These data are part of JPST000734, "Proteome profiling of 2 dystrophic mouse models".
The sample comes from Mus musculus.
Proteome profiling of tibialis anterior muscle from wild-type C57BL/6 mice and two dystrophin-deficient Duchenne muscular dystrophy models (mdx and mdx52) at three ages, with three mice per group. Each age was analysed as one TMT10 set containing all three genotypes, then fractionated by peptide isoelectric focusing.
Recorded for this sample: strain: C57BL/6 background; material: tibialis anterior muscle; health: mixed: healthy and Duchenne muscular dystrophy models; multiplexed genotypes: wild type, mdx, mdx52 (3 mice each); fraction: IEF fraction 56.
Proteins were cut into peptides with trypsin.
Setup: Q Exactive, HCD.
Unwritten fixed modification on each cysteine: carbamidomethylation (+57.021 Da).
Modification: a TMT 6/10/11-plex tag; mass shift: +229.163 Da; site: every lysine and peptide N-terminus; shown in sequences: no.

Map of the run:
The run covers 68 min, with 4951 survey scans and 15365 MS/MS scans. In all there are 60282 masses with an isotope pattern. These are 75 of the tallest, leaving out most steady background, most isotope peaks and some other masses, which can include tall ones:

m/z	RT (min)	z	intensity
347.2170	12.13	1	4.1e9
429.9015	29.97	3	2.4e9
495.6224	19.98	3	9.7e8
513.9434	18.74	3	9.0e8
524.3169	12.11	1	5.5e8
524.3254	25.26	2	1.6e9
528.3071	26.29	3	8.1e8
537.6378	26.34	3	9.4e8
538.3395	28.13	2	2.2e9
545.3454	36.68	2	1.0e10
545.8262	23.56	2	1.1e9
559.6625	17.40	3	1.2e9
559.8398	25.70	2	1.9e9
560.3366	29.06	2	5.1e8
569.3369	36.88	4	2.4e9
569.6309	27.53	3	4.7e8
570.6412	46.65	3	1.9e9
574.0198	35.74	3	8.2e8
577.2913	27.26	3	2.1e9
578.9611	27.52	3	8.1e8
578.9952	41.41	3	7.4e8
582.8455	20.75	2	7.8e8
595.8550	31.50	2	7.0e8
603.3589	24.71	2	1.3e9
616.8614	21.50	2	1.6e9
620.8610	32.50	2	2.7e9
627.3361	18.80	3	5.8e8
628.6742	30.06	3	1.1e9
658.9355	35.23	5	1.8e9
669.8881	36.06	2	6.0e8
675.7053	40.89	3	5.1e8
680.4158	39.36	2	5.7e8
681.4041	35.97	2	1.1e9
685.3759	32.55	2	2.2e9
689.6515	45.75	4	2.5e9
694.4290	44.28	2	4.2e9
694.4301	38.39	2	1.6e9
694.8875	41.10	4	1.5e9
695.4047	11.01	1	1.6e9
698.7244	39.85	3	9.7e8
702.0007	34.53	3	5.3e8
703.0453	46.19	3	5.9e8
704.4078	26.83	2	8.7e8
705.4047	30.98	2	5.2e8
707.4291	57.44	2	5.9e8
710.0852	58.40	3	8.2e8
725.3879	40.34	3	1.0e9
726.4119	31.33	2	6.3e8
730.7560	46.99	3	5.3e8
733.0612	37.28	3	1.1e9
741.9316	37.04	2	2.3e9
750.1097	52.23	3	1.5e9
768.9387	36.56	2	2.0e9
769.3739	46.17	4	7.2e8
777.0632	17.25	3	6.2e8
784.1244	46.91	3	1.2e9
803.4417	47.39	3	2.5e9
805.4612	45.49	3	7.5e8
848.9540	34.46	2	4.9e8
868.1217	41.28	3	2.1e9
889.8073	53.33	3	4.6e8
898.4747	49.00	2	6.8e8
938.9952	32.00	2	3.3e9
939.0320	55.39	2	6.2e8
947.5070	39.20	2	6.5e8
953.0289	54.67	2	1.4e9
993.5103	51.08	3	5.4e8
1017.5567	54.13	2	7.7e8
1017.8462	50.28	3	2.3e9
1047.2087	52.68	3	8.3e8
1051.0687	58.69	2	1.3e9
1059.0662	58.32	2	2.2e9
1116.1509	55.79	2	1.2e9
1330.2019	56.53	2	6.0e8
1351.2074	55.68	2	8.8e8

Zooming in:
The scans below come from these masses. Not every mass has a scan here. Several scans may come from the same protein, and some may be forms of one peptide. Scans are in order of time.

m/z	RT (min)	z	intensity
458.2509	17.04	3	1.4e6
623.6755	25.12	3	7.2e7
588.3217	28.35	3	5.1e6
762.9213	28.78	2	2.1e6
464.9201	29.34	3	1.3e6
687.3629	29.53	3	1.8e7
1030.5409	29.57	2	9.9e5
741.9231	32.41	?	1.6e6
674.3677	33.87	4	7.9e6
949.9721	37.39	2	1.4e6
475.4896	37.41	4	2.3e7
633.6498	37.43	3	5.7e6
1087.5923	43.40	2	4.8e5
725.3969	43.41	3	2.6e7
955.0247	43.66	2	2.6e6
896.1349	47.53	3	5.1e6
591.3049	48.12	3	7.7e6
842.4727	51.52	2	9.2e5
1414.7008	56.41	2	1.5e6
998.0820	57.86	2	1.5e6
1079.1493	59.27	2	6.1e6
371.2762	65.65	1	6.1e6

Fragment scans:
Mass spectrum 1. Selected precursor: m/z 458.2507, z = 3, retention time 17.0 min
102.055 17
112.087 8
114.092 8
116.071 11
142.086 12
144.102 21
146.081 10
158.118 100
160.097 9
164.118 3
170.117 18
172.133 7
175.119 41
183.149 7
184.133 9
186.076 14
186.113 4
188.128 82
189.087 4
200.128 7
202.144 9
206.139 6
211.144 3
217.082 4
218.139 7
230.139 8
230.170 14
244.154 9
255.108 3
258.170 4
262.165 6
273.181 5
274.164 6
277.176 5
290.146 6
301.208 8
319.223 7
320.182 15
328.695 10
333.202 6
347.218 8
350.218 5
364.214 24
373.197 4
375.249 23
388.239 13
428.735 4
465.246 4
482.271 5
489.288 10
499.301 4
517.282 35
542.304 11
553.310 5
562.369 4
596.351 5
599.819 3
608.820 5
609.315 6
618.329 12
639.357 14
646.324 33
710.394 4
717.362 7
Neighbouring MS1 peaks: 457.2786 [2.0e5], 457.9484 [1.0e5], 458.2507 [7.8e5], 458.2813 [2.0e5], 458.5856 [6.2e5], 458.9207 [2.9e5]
Peak annotations: {"175.119": "y1 +R", "290.146": "y2 +D", "328.695": "y5^2 +PLR", "364.214": "y6^2 +A", "428.735": "y7^2 +E", "301.208": "b1 +A", "388.239": "b2 +S", "517.282": "b3 +E", "646.324": "b4 +E", "717.362": "b5 +A", "542.304": "b8^2 +PLR", "599.819": "b9^2 +D", "639.357": "y5-NH3", "320.182": "y5-NH3^2", "710.394": "y6-NH3", "489.288": "a3", "618.329": "a4", "482.271": "int PLRD", "102.055": "immonium E", "112.087": "immonium R-NH3", "230.170": "whole tag"}
Best hit: ASEEAPLRDR, 99%

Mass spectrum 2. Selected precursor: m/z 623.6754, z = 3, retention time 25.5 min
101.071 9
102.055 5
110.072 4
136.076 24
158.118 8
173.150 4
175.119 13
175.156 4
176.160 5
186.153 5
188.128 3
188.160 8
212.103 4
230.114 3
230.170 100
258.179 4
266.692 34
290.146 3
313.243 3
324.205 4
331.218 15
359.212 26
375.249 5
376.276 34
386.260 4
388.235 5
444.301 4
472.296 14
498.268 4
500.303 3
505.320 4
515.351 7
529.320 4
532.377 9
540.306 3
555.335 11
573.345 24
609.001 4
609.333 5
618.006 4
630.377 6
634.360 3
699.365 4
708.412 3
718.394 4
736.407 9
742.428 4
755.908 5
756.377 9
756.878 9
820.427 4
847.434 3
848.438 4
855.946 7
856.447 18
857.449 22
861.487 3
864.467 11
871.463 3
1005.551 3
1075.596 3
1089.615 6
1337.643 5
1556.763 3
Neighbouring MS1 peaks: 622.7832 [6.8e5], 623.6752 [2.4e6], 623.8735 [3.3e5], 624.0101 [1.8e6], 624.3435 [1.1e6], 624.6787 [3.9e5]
Peak annotations: {"376.276": "y1 +K", "532.377": "y2 +R", "266.692": "y2^2", "324.205": "y3^2 +D", "359.212": "b1 +E", "472.296": "b2 +L", "515.351": "y2-NH3", "258.179": "y2-NH3^2", "630.377": "y3-NH3", "331.218": "a1", "444.301": "a2", "101.071": "immonium Q", "102.055": "immonium E", "136.076": "immonium Y", "230.170": "whole tag"}
Best hit: ELVYQTEEDRK with an M+1 precursor, 50%; or ELVYQ[Deamidated]TEEDRK, 35%
Either deamidation, or the instrument picked a heavier isotope.

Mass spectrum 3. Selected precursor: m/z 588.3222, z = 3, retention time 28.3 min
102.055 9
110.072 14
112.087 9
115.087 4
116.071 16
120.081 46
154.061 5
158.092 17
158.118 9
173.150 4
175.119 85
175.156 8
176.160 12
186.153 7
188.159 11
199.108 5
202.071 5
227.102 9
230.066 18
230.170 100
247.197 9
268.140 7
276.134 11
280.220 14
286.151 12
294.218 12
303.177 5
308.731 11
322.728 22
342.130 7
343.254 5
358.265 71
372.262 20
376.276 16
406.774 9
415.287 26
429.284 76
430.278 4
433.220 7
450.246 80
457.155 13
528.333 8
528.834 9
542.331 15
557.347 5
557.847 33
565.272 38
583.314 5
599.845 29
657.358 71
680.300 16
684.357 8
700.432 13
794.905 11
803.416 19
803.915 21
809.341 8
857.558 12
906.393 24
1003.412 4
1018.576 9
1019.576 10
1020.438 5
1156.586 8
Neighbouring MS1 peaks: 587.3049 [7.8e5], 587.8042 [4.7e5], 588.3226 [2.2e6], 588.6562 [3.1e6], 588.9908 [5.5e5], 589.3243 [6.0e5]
Peak annotations: {"175.119": "y1 +R", "303.177": "y2 +Q", "450.246": "y3 +F", "565.272": "y4 +D", "680.300": "y5 +D", "809.341": "y6 +E", "906.393": "y7 +P", "1020.438": "y8 +N", "294.218": "b1^2 +K", "322.728": "b2^2 +G", "372.262": "b3^2 +V", "857.558": "b4 +N", "429.284": "b4^2", "542.331": "b6^2 +PE", "599.845": "b7^2 +D", "657.358": "b8^2 +D", "158.092": "y1-NH3", "286.151": "y2-NH3", "433.220": "y3-NH3", "1003.412": "y8-NH3", "199.108": "int PE-CO", "227.102": "int PE", "276.134": "int FQ", "342.130": "int PED", "457.155": "int PEDD", "102.055": "immonium E", "112.087": "immonium R-NH3", "120.081": "immonium F", "230.170": "whole tag"}
Best hit: KGVNPEDDFQR, 99%

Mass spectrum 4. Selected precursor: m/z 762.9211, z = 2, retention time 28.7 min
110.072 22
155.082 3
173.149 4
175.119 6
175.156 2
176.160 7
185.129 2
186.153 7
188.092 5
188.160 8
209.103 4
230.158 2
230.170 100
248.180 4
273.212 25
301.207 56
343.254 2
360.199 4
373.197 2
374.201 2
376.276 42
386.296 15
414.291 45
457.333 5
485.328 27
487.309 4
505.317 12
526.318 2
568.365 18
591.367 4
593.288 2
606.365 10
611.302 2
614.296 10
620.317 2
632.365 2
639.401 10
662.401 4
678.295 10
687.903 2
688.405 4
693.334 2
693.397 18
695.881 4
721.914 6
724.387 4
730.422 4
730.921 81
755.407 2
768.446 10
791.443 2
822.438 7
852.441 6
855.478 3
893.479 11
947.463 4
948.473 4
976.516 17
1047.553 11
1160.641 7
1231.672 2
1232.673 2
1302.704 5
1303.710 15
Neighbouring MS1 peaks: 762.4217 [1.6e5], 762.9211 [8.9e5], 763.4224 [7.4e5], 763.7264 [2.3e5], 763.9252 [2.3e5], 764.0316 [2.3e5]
Peak annotations: {"376.276": "y1 +K", "505.317": "y2 +E", "606.365": "y3 +T", "693.397": "y4 +S", "822.438": "y5 +E", "893.479": "y6 +A", "301.207": "b1 +A", "414.291": "b2 +L", "485.328": "b3 +A", "632.365": "b4 +M[Oxidation]", "487.309": "y2-H2O", "976.516": "y7-CH4SO", "1047.553": "y8-CH4SO", "1160.641": "y9-CH4SO", "568.365": "b4-CH4SO", "639.401": "b5-CH4SO", "768.446": "b6-CH4SO", "855.478": "b7-CH4SO", "273.212": "a1", "386.296": "a2", "457.333": "a3", "730.921": "precursor-CH4SO^2", "230.170": "whole tag"}
Best hit: ALAM[Oxidation]AESTEK, 99%

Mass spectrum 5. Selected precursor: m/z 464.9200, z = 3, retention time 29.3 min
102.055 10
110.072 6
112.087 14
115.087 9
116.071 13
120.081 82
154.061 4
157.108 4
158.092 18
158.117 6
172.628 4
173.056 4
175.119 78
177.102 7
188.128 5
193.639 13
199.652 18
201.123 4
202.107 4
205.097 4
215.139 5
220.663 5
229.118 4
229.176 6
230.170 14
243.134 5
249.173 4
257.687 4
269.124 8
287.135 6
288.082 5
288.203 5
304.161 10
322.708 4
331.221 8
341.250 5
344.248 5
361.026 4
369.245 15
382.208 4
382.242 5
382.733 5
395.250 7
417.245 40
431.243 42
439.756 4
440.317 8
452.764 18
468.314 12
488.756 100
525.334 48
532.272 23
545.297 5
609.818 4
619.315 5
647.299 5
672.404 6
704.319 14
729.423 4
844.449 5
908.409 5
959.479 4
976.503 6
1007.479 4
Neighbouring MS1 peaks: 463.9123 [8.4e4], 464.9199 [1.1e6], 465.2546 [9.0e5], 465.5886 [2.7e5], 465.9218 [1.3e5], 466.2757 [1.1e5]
Peak annotations: {"175.119": "y1 +R", "304.161": "y2 +E", "417.245": "y3 +L", "532.272": "y4 +D", "647.299": "y5 +N[Deamidated]", "704.319": "y6 +G", "908.409": "y8 +GF", "1007.479": "y9 +V", "193.639": "b1^2 +R", "431.243": "b6^2", "976.503": "b7 +D", "488.756": "b7^2", "545.297": "b8^2 +L", "609.818": "b9^2 +E", "157.108": "y1-H2O", "158.092": "y1-NH3", "287.135": "y2-NH3", "468.314": "b2-NH3", "525.334": "b3-NH3", "672.404": "b4-NH3", "729.423": "b5-NH3", "844.449": "b6-NH3", "959.479": "b7-NH3", "173.056": "int GN[Deamidated]", "177.102": "int GF-CO", "201.123": "int DL-CO", "205.097": "int GF", "215.139": "int LE-CO", "229.118": "int DL", "243.134": "int LE", "288.082": "int GN[Deamidated]D", "102.055": "immonium E", "112.087": "immonium R-NH3", "120.081": "immonium F", "230.170": "whole tag"}
Best hit: RVGFGN[Deamidated]DLER, 99%

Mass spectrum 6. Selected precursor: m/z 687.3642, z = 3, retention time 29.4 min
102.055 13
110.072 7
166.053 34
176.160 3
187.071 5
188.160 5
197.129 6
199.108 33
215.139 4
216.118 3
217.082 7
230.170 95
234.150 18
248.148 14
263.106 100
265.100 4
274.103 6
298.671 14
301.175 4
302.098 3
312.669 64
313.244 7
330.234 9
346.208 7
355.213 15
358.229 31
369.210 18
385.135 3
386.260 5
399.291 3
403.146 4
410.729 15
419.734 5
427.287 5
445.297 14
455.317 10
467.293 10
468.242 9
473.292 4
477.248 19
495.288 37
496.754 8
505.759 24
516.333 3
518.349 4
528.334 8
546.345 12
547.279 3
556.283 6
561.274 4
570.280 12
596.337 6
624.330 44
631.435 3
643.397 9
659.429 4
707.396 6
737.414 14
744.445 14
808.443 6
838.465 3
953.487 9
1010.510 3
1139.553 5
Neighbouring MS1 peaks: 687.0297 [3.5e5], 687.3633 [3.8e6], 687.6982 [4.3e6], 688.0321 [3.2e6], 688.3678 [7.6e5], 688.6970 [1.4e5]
Peak annotations: {"166.053": "y1 +M[Oxidation]", "263.106": "y2 +P", "707.396": "y4 +SK", "808.443": "y5 +T", "358.229": "b1 +Q", "495.288": "b2 +H", "248.148": "b2^2", "624.330": "b3 +E", "312.669": "b3^2", "737.414": "b4 +I", "369.210": "b4^2", "838.465": "b5 +T", "419.734": "b5^2", "953.487": "b6 +D", "477.248": "b6^2", "1010.510": "b7 +G", "505.759": "b7^2", "1139.553": "b8 +E", "570.280": "b8^2", "199.108": "y2-CH4SO", "643.397": "y4-CH4SO", "744.445": "y5-CH4SO", "410.729": "b5-H2O^2", "468.242": "b6-H2O^2", "496.754": "b7-H2O^2", "561.274": "b8-H2O^2", "330.234": "a1", "467.293": "a2", "596.337": "a3", "187.071": "int GE", "197.129": "int IT-H2O", "215.139": "int IT", "217.082": "int TD", "274.103": "int TDG", "302.098": "int DGE", "403.146": "int TDGE", "427.287": "int SK-H2O", "445.297": "int SK", "455.317": "int KP", "528.334": "int TSK-H2O", "546.345": "int TSK", "659.429": "int ITSK", "102.055": "immonium E", "110.072": "immonium H", "230.170": "whole tag"}
Best hit: QHEITDGEITSKPM[Oxidation], 98%

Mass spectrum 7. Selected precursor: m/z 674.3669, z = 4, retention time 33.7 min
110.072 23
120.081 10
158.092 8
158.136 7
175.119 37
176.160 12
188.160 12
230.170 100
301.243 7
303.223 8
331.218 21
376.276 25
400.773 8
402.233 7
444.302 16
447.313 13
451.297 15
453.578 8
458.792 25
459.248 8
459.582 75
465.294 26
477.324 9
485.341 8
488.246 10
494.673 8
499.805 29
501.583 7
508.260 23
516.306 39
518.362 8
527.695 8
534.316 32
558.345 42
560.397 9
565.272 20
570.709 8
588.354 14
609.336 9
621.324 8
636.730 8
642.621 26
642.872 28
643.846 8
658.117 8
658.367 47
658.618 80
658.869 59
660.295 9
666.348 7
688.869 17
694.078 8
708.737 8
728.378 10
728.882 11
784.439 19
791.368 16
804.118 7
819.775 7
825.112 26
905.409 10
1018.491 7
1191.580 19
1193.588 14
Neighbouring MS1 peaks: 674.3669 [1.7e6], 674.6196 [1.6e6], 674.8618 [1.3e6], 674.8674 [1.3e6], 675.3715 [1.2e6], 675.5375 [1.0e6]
Peak annotations: {"376.276": "y1 +K", "477.324": "y2 +T", "508.260": "b2 +YD", "621.324": "b6^2", "728.378": "b8^2 +VD", "588.354": "y3-H2O", "658.367": "precursor-CH4SO^4", "230.170": "whole tag", "658.618": "precursor-CH4SO^4 iso1", "658.869": "precursor-CH4SO^4 iso2", "728.882": "b8^2 iso1"}
Best hit: YDGKW[Trp->Kynurenin]EVDEM[Oxidation]KETK, 40%

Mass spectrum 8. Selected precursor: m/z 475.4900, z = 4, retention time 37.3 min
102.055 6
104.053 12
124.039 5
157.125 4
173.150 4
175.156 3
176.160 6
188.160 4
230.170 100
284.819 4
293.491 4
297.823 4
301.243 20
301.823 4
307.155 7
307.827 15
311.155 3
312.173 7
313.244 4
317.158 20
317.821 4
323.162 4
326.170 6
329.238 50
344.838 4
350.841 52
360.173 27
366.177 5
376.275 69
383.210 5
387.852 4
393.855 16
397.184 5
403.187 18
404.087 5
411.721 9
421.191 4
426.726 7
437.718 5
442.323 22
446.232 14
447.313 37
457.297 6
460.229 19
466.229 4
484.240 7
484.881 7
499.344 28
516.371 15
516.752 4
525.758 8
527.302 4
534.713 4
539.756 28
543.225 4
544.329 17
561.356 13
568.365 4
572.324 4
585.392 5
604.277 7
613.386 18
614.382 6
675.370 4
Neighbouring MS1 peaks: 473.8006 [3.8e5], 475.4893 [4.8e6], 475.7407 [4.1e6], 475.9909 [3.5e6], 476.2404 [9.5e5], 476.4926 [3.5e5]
Peak annotations: {"376.275": "y1 +K", "447.313": "y2 +A", "561.356": "y3 +N", "329.238": "b1 +V", "442.323": "b2 +L", "499.344": "b3 +G", "613.386": "b4 +N", "544.329": "y3-NH3", "675.370": "y4-NH3", "543.225": "y7-NH3^2", "301.243": "a1", "585.392": "a4", "102.055": "immonium E", "104.053": "immonium M", "230.170": "whole tag"}
Best hit: VLGNPSNEEMNAK plus a calcium ion in place of two protons (+37.947 Da), site not determined, 90%

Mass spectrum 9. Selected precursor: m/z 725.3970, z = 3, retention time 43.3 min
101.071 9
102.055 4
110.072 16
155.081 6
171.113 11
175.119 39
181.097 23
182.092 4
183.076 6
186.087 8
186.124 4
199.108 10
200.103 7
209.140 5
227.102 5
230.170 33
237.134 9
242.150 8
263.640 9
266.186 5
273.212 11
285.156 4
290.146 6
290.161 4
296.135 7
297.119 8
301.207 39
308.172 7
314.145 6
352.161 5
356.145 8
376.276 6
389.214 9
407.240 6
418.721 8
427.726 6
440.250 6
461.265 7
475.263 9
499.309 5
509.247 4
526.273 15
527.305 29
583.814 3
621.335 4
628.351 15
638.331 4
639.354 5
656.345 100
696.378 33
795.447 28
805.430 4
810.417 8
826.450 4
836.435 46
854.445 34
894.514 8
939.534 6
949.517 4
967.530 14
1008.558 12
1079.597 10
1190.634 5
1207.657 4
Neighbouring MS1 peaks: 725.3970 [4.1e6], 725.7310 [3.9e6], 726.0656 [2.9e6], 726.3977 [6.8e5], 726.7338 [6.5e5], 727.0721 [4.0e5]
Peak annotations: {"175.119": "y1 +R", "290.146": "y2 +D", "389.214": "y3 +V", "526.273": "y4 +H", "263.640": "y4^2", "639.354": "y5 +I", "696.378": "y6 +G", "795.447": "y7 +V", "894.514": "y8 +V", "1008.558": "y9 +N", "1079.597": "y10 +A", "1207.657": "y11 +Q", "301.207": "b1 +A", "527.305": "b3 +PE", "656.345": "b4 +E", "854.445": "b6 +PT", "967.530": "b7 +I", "509.247": "y4-NH3", "1190.634": "y11-NH3", "638.331": "b4-H2O", "836.435": "b6-H2O", "949.517": "b7-H2O", "273.212": "a1", "499.309": "a3", "628.351": "a4", "826.450": "a6", "939.534": "a7", "171.113": "int GI", "181.097": "int PT-H2O", "186.087": "int AN", "199.108": "int PT", "200.103": "int QA", "209.140": "int HV-CO", "227.102": "int PE", "237.134": "int HV", "242.150": "int IQ", "285.156": "int ANV", "308.172": "int GIH", "314.145": "int QAN", "352.161": "int HVD", "356.145": "int PEE", "407.240": "int VGIH", "440.250": "int PTIQ", "101.071": "immonium Q", "102.055": "immonium E", "110.072": "immonium H", "230.170": "whole tag"}
Best hit: APEEPTIQANVVGIHVDR, 99%

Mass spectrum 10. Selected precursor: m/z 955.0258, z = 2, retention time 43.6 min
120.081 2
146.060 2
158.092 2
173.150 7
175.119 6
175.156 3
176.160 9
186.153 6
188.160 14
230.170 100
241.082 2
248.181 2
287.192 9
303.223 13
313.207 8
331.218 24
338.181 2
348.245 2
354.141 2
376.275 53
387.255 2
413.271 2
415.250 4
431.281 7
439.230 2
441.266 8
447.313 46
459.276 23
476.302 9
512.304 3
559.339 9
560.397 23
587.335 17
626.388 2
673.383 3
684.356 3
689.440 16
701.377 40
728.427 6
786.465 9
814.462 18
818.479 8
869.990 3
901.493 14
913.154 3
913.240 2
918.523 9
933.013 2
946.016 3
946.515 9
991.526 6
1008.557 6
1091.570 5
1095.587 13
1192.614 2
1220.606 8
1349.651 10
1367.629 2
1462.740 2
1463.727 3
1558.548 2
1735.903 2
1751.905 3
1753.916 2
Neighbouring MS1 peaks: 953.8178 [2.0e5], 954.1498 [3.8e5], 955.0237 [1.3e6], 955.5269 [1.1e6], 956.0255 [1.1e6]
Peak annotations: {"376.275": "y1 +K", "447.313": "y2 +A", "560.397": "y3 +I", "689.440": "y4 +E", "818.479": "y5 +E", "1008.557": "y6 +W[Trp->Kynurenin]", "1095.587": "y7 +S", "331.218": "b1 +T", "459.276": "b2 +Q", "587.335": "b3 +Q", "701.377": "b4 +N", "814.462": "b5 +L", "901.493": "b6 +S", "1091.570": "b7 +W[Trp->Kynurenin]", "1220.606": "b8 +E", "1349.651": "b9 +E", "1462.740": "b10 +I", "991.526": "y6-NH3", "441.266": "b2-H2O", "684.356": "b4-NH3", "303.223": "a1", "431.281": "a2", "559.339": "a3", "673.383": "a4", "786.465": "a5", "1192.614": "a8", "946.016": "precursor-H2O^2", "946.515": "precursor-NH3^2", "230.170": "whole tag"}
Best hit: TQQNLSW[Trp->Kynurenin]EEIAK, 90%

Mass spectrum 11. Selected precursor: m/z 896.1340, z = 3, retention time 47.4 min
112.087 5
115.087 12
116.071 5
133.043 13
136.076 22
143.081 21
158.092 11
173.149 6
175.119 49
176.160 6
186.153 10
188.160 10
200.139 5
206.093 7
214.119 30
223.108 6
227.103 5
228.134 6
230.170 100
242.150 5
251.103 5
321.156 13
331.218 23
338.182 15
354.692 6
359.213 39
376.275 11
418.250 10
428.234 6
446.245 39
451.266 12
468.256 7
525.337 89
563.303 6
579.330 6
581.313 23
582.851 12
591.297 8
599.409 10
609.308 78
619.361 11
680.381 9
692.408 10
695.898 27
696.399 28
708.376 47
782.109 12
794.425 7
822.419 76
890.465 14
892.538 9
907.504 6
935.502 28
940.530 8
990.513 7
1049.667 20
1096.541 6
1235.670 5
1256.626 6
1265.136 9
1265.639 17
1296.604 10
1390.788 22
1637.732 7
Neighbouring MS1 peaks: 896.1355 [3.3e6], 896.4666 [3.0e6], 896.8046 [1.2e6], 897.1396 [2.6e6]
Peak annotations: {"175.119": "y1 +R", "338.182": "y2 +Y", "451.266": "y3 +I", "579.330": "y4 +Q", "692.408": "y5 +L", "1049.667": "y6 +K", "525.337": "y6^2", "582.851": "y7^2 +D", "1390.788": "y9 +PE", "695.898": "y9^2", "359.213": "b1 +E", "446.245": "b2 +S", "609.308": "b3 +Y", "708.376": "b4 +V", "822.419": "b5 +N", "935.502": "b6 +L", "1296.604": "b9 +CSN", "1637.732": "b12 +PED", "158.092": "y1-NH3", "321.156": "y2-NH3", "428.234": "b2-H2O", "591.297": "b3-H2O", "331.218": "a1", "418.250": "a2", "581.313": "a3", "680.381": "a4", "794.425": "a5", "907.504": "a6", "890.465": "precursor-NH3^3", "200.139": "int NL-CO", "214.119": "int VN", "223.108": "int SY-CO", "227.103": "int PE", "228.134": "int NL", "242.150": "int LQ", "251.103": "int SY", "599.409": "int KLQ", "940.530": "int PEDKLQ", "112.087": "immonium R-NH3", "133.043": "immonium C(cam)", "136.076": "immonium Y", "230.170": "whole tag", "696.399": "y9^2 iso1"}
Best hit: ESYVNLCSNPEDKLQIYR, 99%

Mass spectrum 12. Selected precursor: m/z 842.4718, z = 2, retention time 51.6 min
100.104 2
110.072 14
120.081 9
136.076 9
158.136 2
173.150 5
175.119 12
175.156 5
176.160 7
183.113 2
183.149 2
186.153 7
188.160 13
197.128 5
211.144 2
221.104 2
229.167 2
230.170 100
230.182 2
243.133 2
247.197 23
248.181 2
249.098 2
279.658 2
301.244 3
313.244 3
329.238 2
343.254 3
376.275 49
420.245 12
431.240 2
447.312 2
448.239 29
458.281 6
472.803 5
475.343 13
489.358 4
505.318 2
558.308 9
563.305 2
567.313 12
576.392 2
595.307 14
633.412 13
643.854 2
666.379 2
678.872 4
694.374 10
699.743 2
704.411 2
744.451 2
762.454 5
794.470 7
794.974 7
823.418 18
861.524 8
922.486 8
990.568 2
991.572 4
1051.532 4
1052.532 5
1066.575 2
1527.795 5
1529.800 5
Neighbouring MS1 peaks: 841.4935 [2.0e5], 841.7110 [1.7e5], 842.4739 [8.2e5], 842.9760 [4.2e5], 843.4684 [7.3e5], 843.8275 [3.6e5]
Peak annotations: {"376.275": "y1 +K", "475.343": "y2 +V", "576.392": "y3 +T", "633.412": "y4 +G", "762.454": "y5 +E", "861.524": "y6 +V", "990.568": "y7 +E", "448.239": "b1 +W[Dioxidation]", "595.307": "b2 +F", "694.374": "b3 +V", "823.418": "b4 +E", "922.486": "b5 +V", "1051.532": "b6 +E", "744.451": "y5-H2O", "420.245": "a1", "567.313": "a2", "666.379": "a3", "120.081": "immonium F", "230.170": "whole tag", "1052.532": "b6 iso1"}
Best hit: W[Dioxidation]FVEVEGTVK, 90%

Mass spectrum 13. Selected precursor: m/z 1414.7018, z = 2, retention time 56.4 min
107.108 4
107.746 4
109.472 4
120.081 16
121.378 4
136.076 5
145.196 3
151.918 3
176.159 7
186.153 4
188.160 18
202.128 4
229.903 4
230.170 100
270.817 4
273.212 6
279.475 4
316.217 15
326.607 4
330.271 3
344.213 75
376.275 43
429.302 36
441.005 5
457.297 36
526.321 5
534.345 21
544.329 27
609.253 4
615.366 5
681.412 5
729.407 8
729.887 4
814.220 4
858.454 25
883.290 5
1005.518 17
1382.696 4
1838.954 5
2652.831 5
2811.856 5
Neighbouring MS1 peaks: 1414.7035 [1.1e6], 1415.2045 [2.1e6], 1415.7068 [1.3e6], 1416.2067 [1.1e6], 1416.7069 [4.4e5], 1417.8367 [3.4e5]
Peak annotations: {"376.275": "y1 +K", "534.345": "y3 +GT", "681.412": "y4 +F", "344.213": "b1 +N", "457.297": "b2 +I", "544.329": "b3 +S", "615.366": "b4 +A", "729.407": "b5 +N", "858.454": "b6 +E", "1005.518": "b7 +F", "526.321": "b3-H2O", "316.217": "a1", "429.302": "a2", "1382.696": "precursor-CH4SO^2", "120.081": "immonium F", "136.076": "immonium Y", "230.170": "whole tag"}
Best hit: NISANEFLEFGSYQGNM[Oxidation]FGTK, 99%

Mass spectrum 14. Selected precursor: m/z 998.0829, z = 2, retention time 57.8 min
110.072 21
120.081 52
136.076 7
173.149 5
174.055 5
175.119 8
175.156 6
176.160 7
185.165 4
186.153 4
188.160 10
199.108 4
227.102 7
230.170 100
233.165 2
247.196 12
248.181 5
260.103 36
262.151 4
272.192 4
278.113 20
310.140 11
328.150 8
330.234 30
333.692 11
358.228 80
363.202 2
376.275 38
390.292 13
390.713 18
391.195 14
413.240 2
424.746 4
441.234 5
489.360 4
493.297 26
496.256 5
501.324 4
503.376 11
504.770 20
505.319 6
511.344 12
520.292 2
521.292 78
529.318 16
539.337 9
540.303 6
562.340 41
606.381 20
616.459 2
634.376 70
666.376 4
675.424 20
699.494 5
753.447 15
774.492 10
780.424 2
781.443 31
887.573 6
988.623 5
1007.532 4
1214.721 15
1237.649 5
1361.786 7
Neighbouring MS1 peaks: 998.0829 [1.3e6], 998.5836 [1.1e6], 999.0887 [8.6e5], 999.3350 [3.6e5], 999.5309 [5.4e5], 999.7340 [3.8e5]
Peak annotations: {"376.275": "y1 +K", "505.319": "y2 +E", "562.340": "y3 +G", "675.424": "y4 +I", "774.492": "y5 +V", "887.573": "y6 +L", "988.623": "y7 +T", "1214.721": "y9 +PE", "1361.786": "y10 +F", "358.228": "b1 +Q", "521.292": "b2 +Y", "634.376": "b3 +L", "781.443": "b4 +F", "1007.532": "b6 +PE", "330.234": "a1", "493.297": "a2", "606.381": "a3", "753.447": "a4", "199.108": "int PE-CO", "227.102": "int PE", "310.140": "int PET-H2O", "328.150": "int PET", "441.234": "int PETL", "540.303": "int PETLV", "120.081": "immonium F", "136.076": "immonium Y", "230.170": "whole tag"}
Best hit: QYLFPETLVIGEK, 99%

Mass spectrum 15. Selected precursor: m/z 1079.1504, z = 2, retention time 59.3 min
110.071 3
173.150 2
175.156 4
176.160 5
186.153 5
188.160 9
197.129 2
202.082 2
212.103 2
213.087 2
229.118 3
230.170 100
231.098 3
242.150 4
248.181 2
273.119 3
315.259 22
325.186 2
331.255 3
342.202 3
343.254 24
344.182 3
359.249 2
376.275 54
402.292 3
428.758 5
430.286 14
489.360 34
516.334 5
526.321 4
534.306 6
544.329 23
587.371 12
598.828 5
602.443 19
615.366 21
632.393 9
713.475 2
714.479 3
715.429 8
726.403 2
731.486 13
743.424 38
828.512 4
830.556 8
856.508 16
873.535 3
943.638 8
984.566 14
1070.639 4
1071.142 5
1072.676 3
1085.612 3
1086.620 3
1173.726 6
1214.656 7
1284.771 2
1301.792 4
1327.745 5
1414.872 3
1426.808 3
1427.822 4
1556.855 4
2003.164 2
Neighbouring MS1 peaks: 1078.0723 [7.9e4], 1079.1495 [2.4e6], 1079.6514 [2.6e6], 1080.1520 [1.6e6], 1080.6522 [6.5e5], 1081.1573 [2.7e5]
Peak annotations: {"376.275": "y1 +K", "489.360": "y2 +L", "602.443": "y3 +I", "731.486": "y4 +E", "830.556": "y5 +V", "943.638": "y6 +L", "1072.676": "y7 +E", "1173.726": "y8 +T", "587.371": "y8^2", "1301.792": "y9 +Q", "1414.872": "y10 +L", "343.254": "b1 +I", "430.286": "b2 +S", "544.329": "b3 +N", "615.366": "b4 +A", "743.424": "b5 +Q", "856.508": "b6 +L", "984.566": "b7 +Q", "1085.612": "b8 +T", "1214.656": "b9 +E", "1327.745": "b10 +L", "1426.808": "b11 +V", "359.249": "y1-NH3", "713.475": "y4-H2O", "1284.771": "y9-NH3", "526.321": "b3-H2O", "726.403": "b5-NH3", "315.259": "a1", "402.292": "a2", "516.334": "a3", "715.429": "a5", "828.512": "a6", "1070.639": "precursor-NH3^2", "202.082": "int SN", "213.087": "int TE-H2O", "229.118": "int VE", "231.098": "int TE", "242.150": "int QL", "273.119": "int SNA", "342.202": "int ELV", "344.182": "int TEL", "230.170": "whole tag", "1071.142": "precursor-NH3^2 iso1", "1086.620": "b8 iso1", "1427.822": "b11 iso1"}
Best hit: ISNAQLQTELVEILK, 99%

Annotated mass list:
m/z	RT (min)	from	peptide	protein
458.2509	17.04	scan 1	ASEEAPLRDR	Srl
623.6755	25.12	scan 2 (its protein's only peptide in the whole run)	ELVYQTEEDRK with an M+1 precursor (uncertain)	Myh7b (rests on one peptide)
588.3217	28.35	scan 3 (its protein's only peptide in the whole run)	KGVNPEDDFQR	Ebna1bp2 (rests on one peptide)
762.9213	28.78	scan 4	ALAM[Oxidation]AESTEK	Huwe1
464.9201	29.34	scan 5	RVGFGN[Deamidated]DLER	Myom3
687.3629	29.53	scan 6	QHEITDGEITSKPM[Oxidation]	Srl
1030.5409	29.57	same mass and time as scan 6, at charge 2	QHEITDGEITSKPM[Oxidation]	Srl
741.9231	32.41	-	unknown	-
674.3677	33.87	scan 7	YDGKW[Trp->Kynurenin]EVDEM[Oxidation]KETK (only a guess)	Canx, if the peptide is right
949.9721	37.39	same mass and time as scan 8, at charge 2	VLGNPSNEEMNAK and a calcium ion in place of two protons (+37.947 Da), position not fixed by the fragments	Myl1
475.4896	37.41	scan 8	VLGNPSNEEMNAK plus a calcium ion in place of two protons (+37.947 Da), site not determined	Myl1
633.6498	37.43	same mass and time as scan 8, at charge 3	VLGNPSNEEMNAK with a calcium ion in place of two protons (+37.947 Da); the site is not settled	Myl1
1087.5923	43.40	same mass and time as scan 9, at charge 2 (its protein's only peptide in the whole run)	APEEPTIQANVVGIHVDR	Mcam (rests on one peptide)
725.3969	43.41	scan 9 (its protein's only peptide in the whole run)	APEEPTIQANVVGIHVDR	Mcam (rests on one peptide)
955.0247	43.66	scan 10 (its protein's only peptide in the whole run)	TQQNLSW[Trp->Kynurenin]EEIAK	Coq5 (rests on one peptide)
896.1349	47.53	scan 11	ESYVNLCSNPEDKLQIYR	Cul5
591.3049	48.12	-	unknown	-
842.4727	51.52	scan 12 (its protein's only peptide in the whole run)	W[Dioxidation]FVEVEGTVK	Acaca (rests on one peptide)
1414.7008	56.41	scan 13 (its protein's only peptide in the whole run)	NISANEFLEFGSYQGNM[Oxidation]FGTK	Mpp1 (rests on one peptide)
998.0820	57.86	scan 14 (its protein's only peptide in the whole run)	QYLFPETLVIGEK	Mgat2 (rests on one peptide)
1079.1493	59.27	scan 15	ISNAQLQTELVEILK	Cul5
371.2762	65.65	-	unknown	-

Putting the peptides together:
- Scans 1 and 6: 2 peptides of Sarcalumenin (Srl, Q7TQ48). These scans cover residues 25-34 and 81-94 of its 472 residues.
- Scans 11 and 15: 2 peptides of Cullin-5 (Cul5, Q9D5V5). These scans cover residues 182-199 and 729-743 of its 780 residues.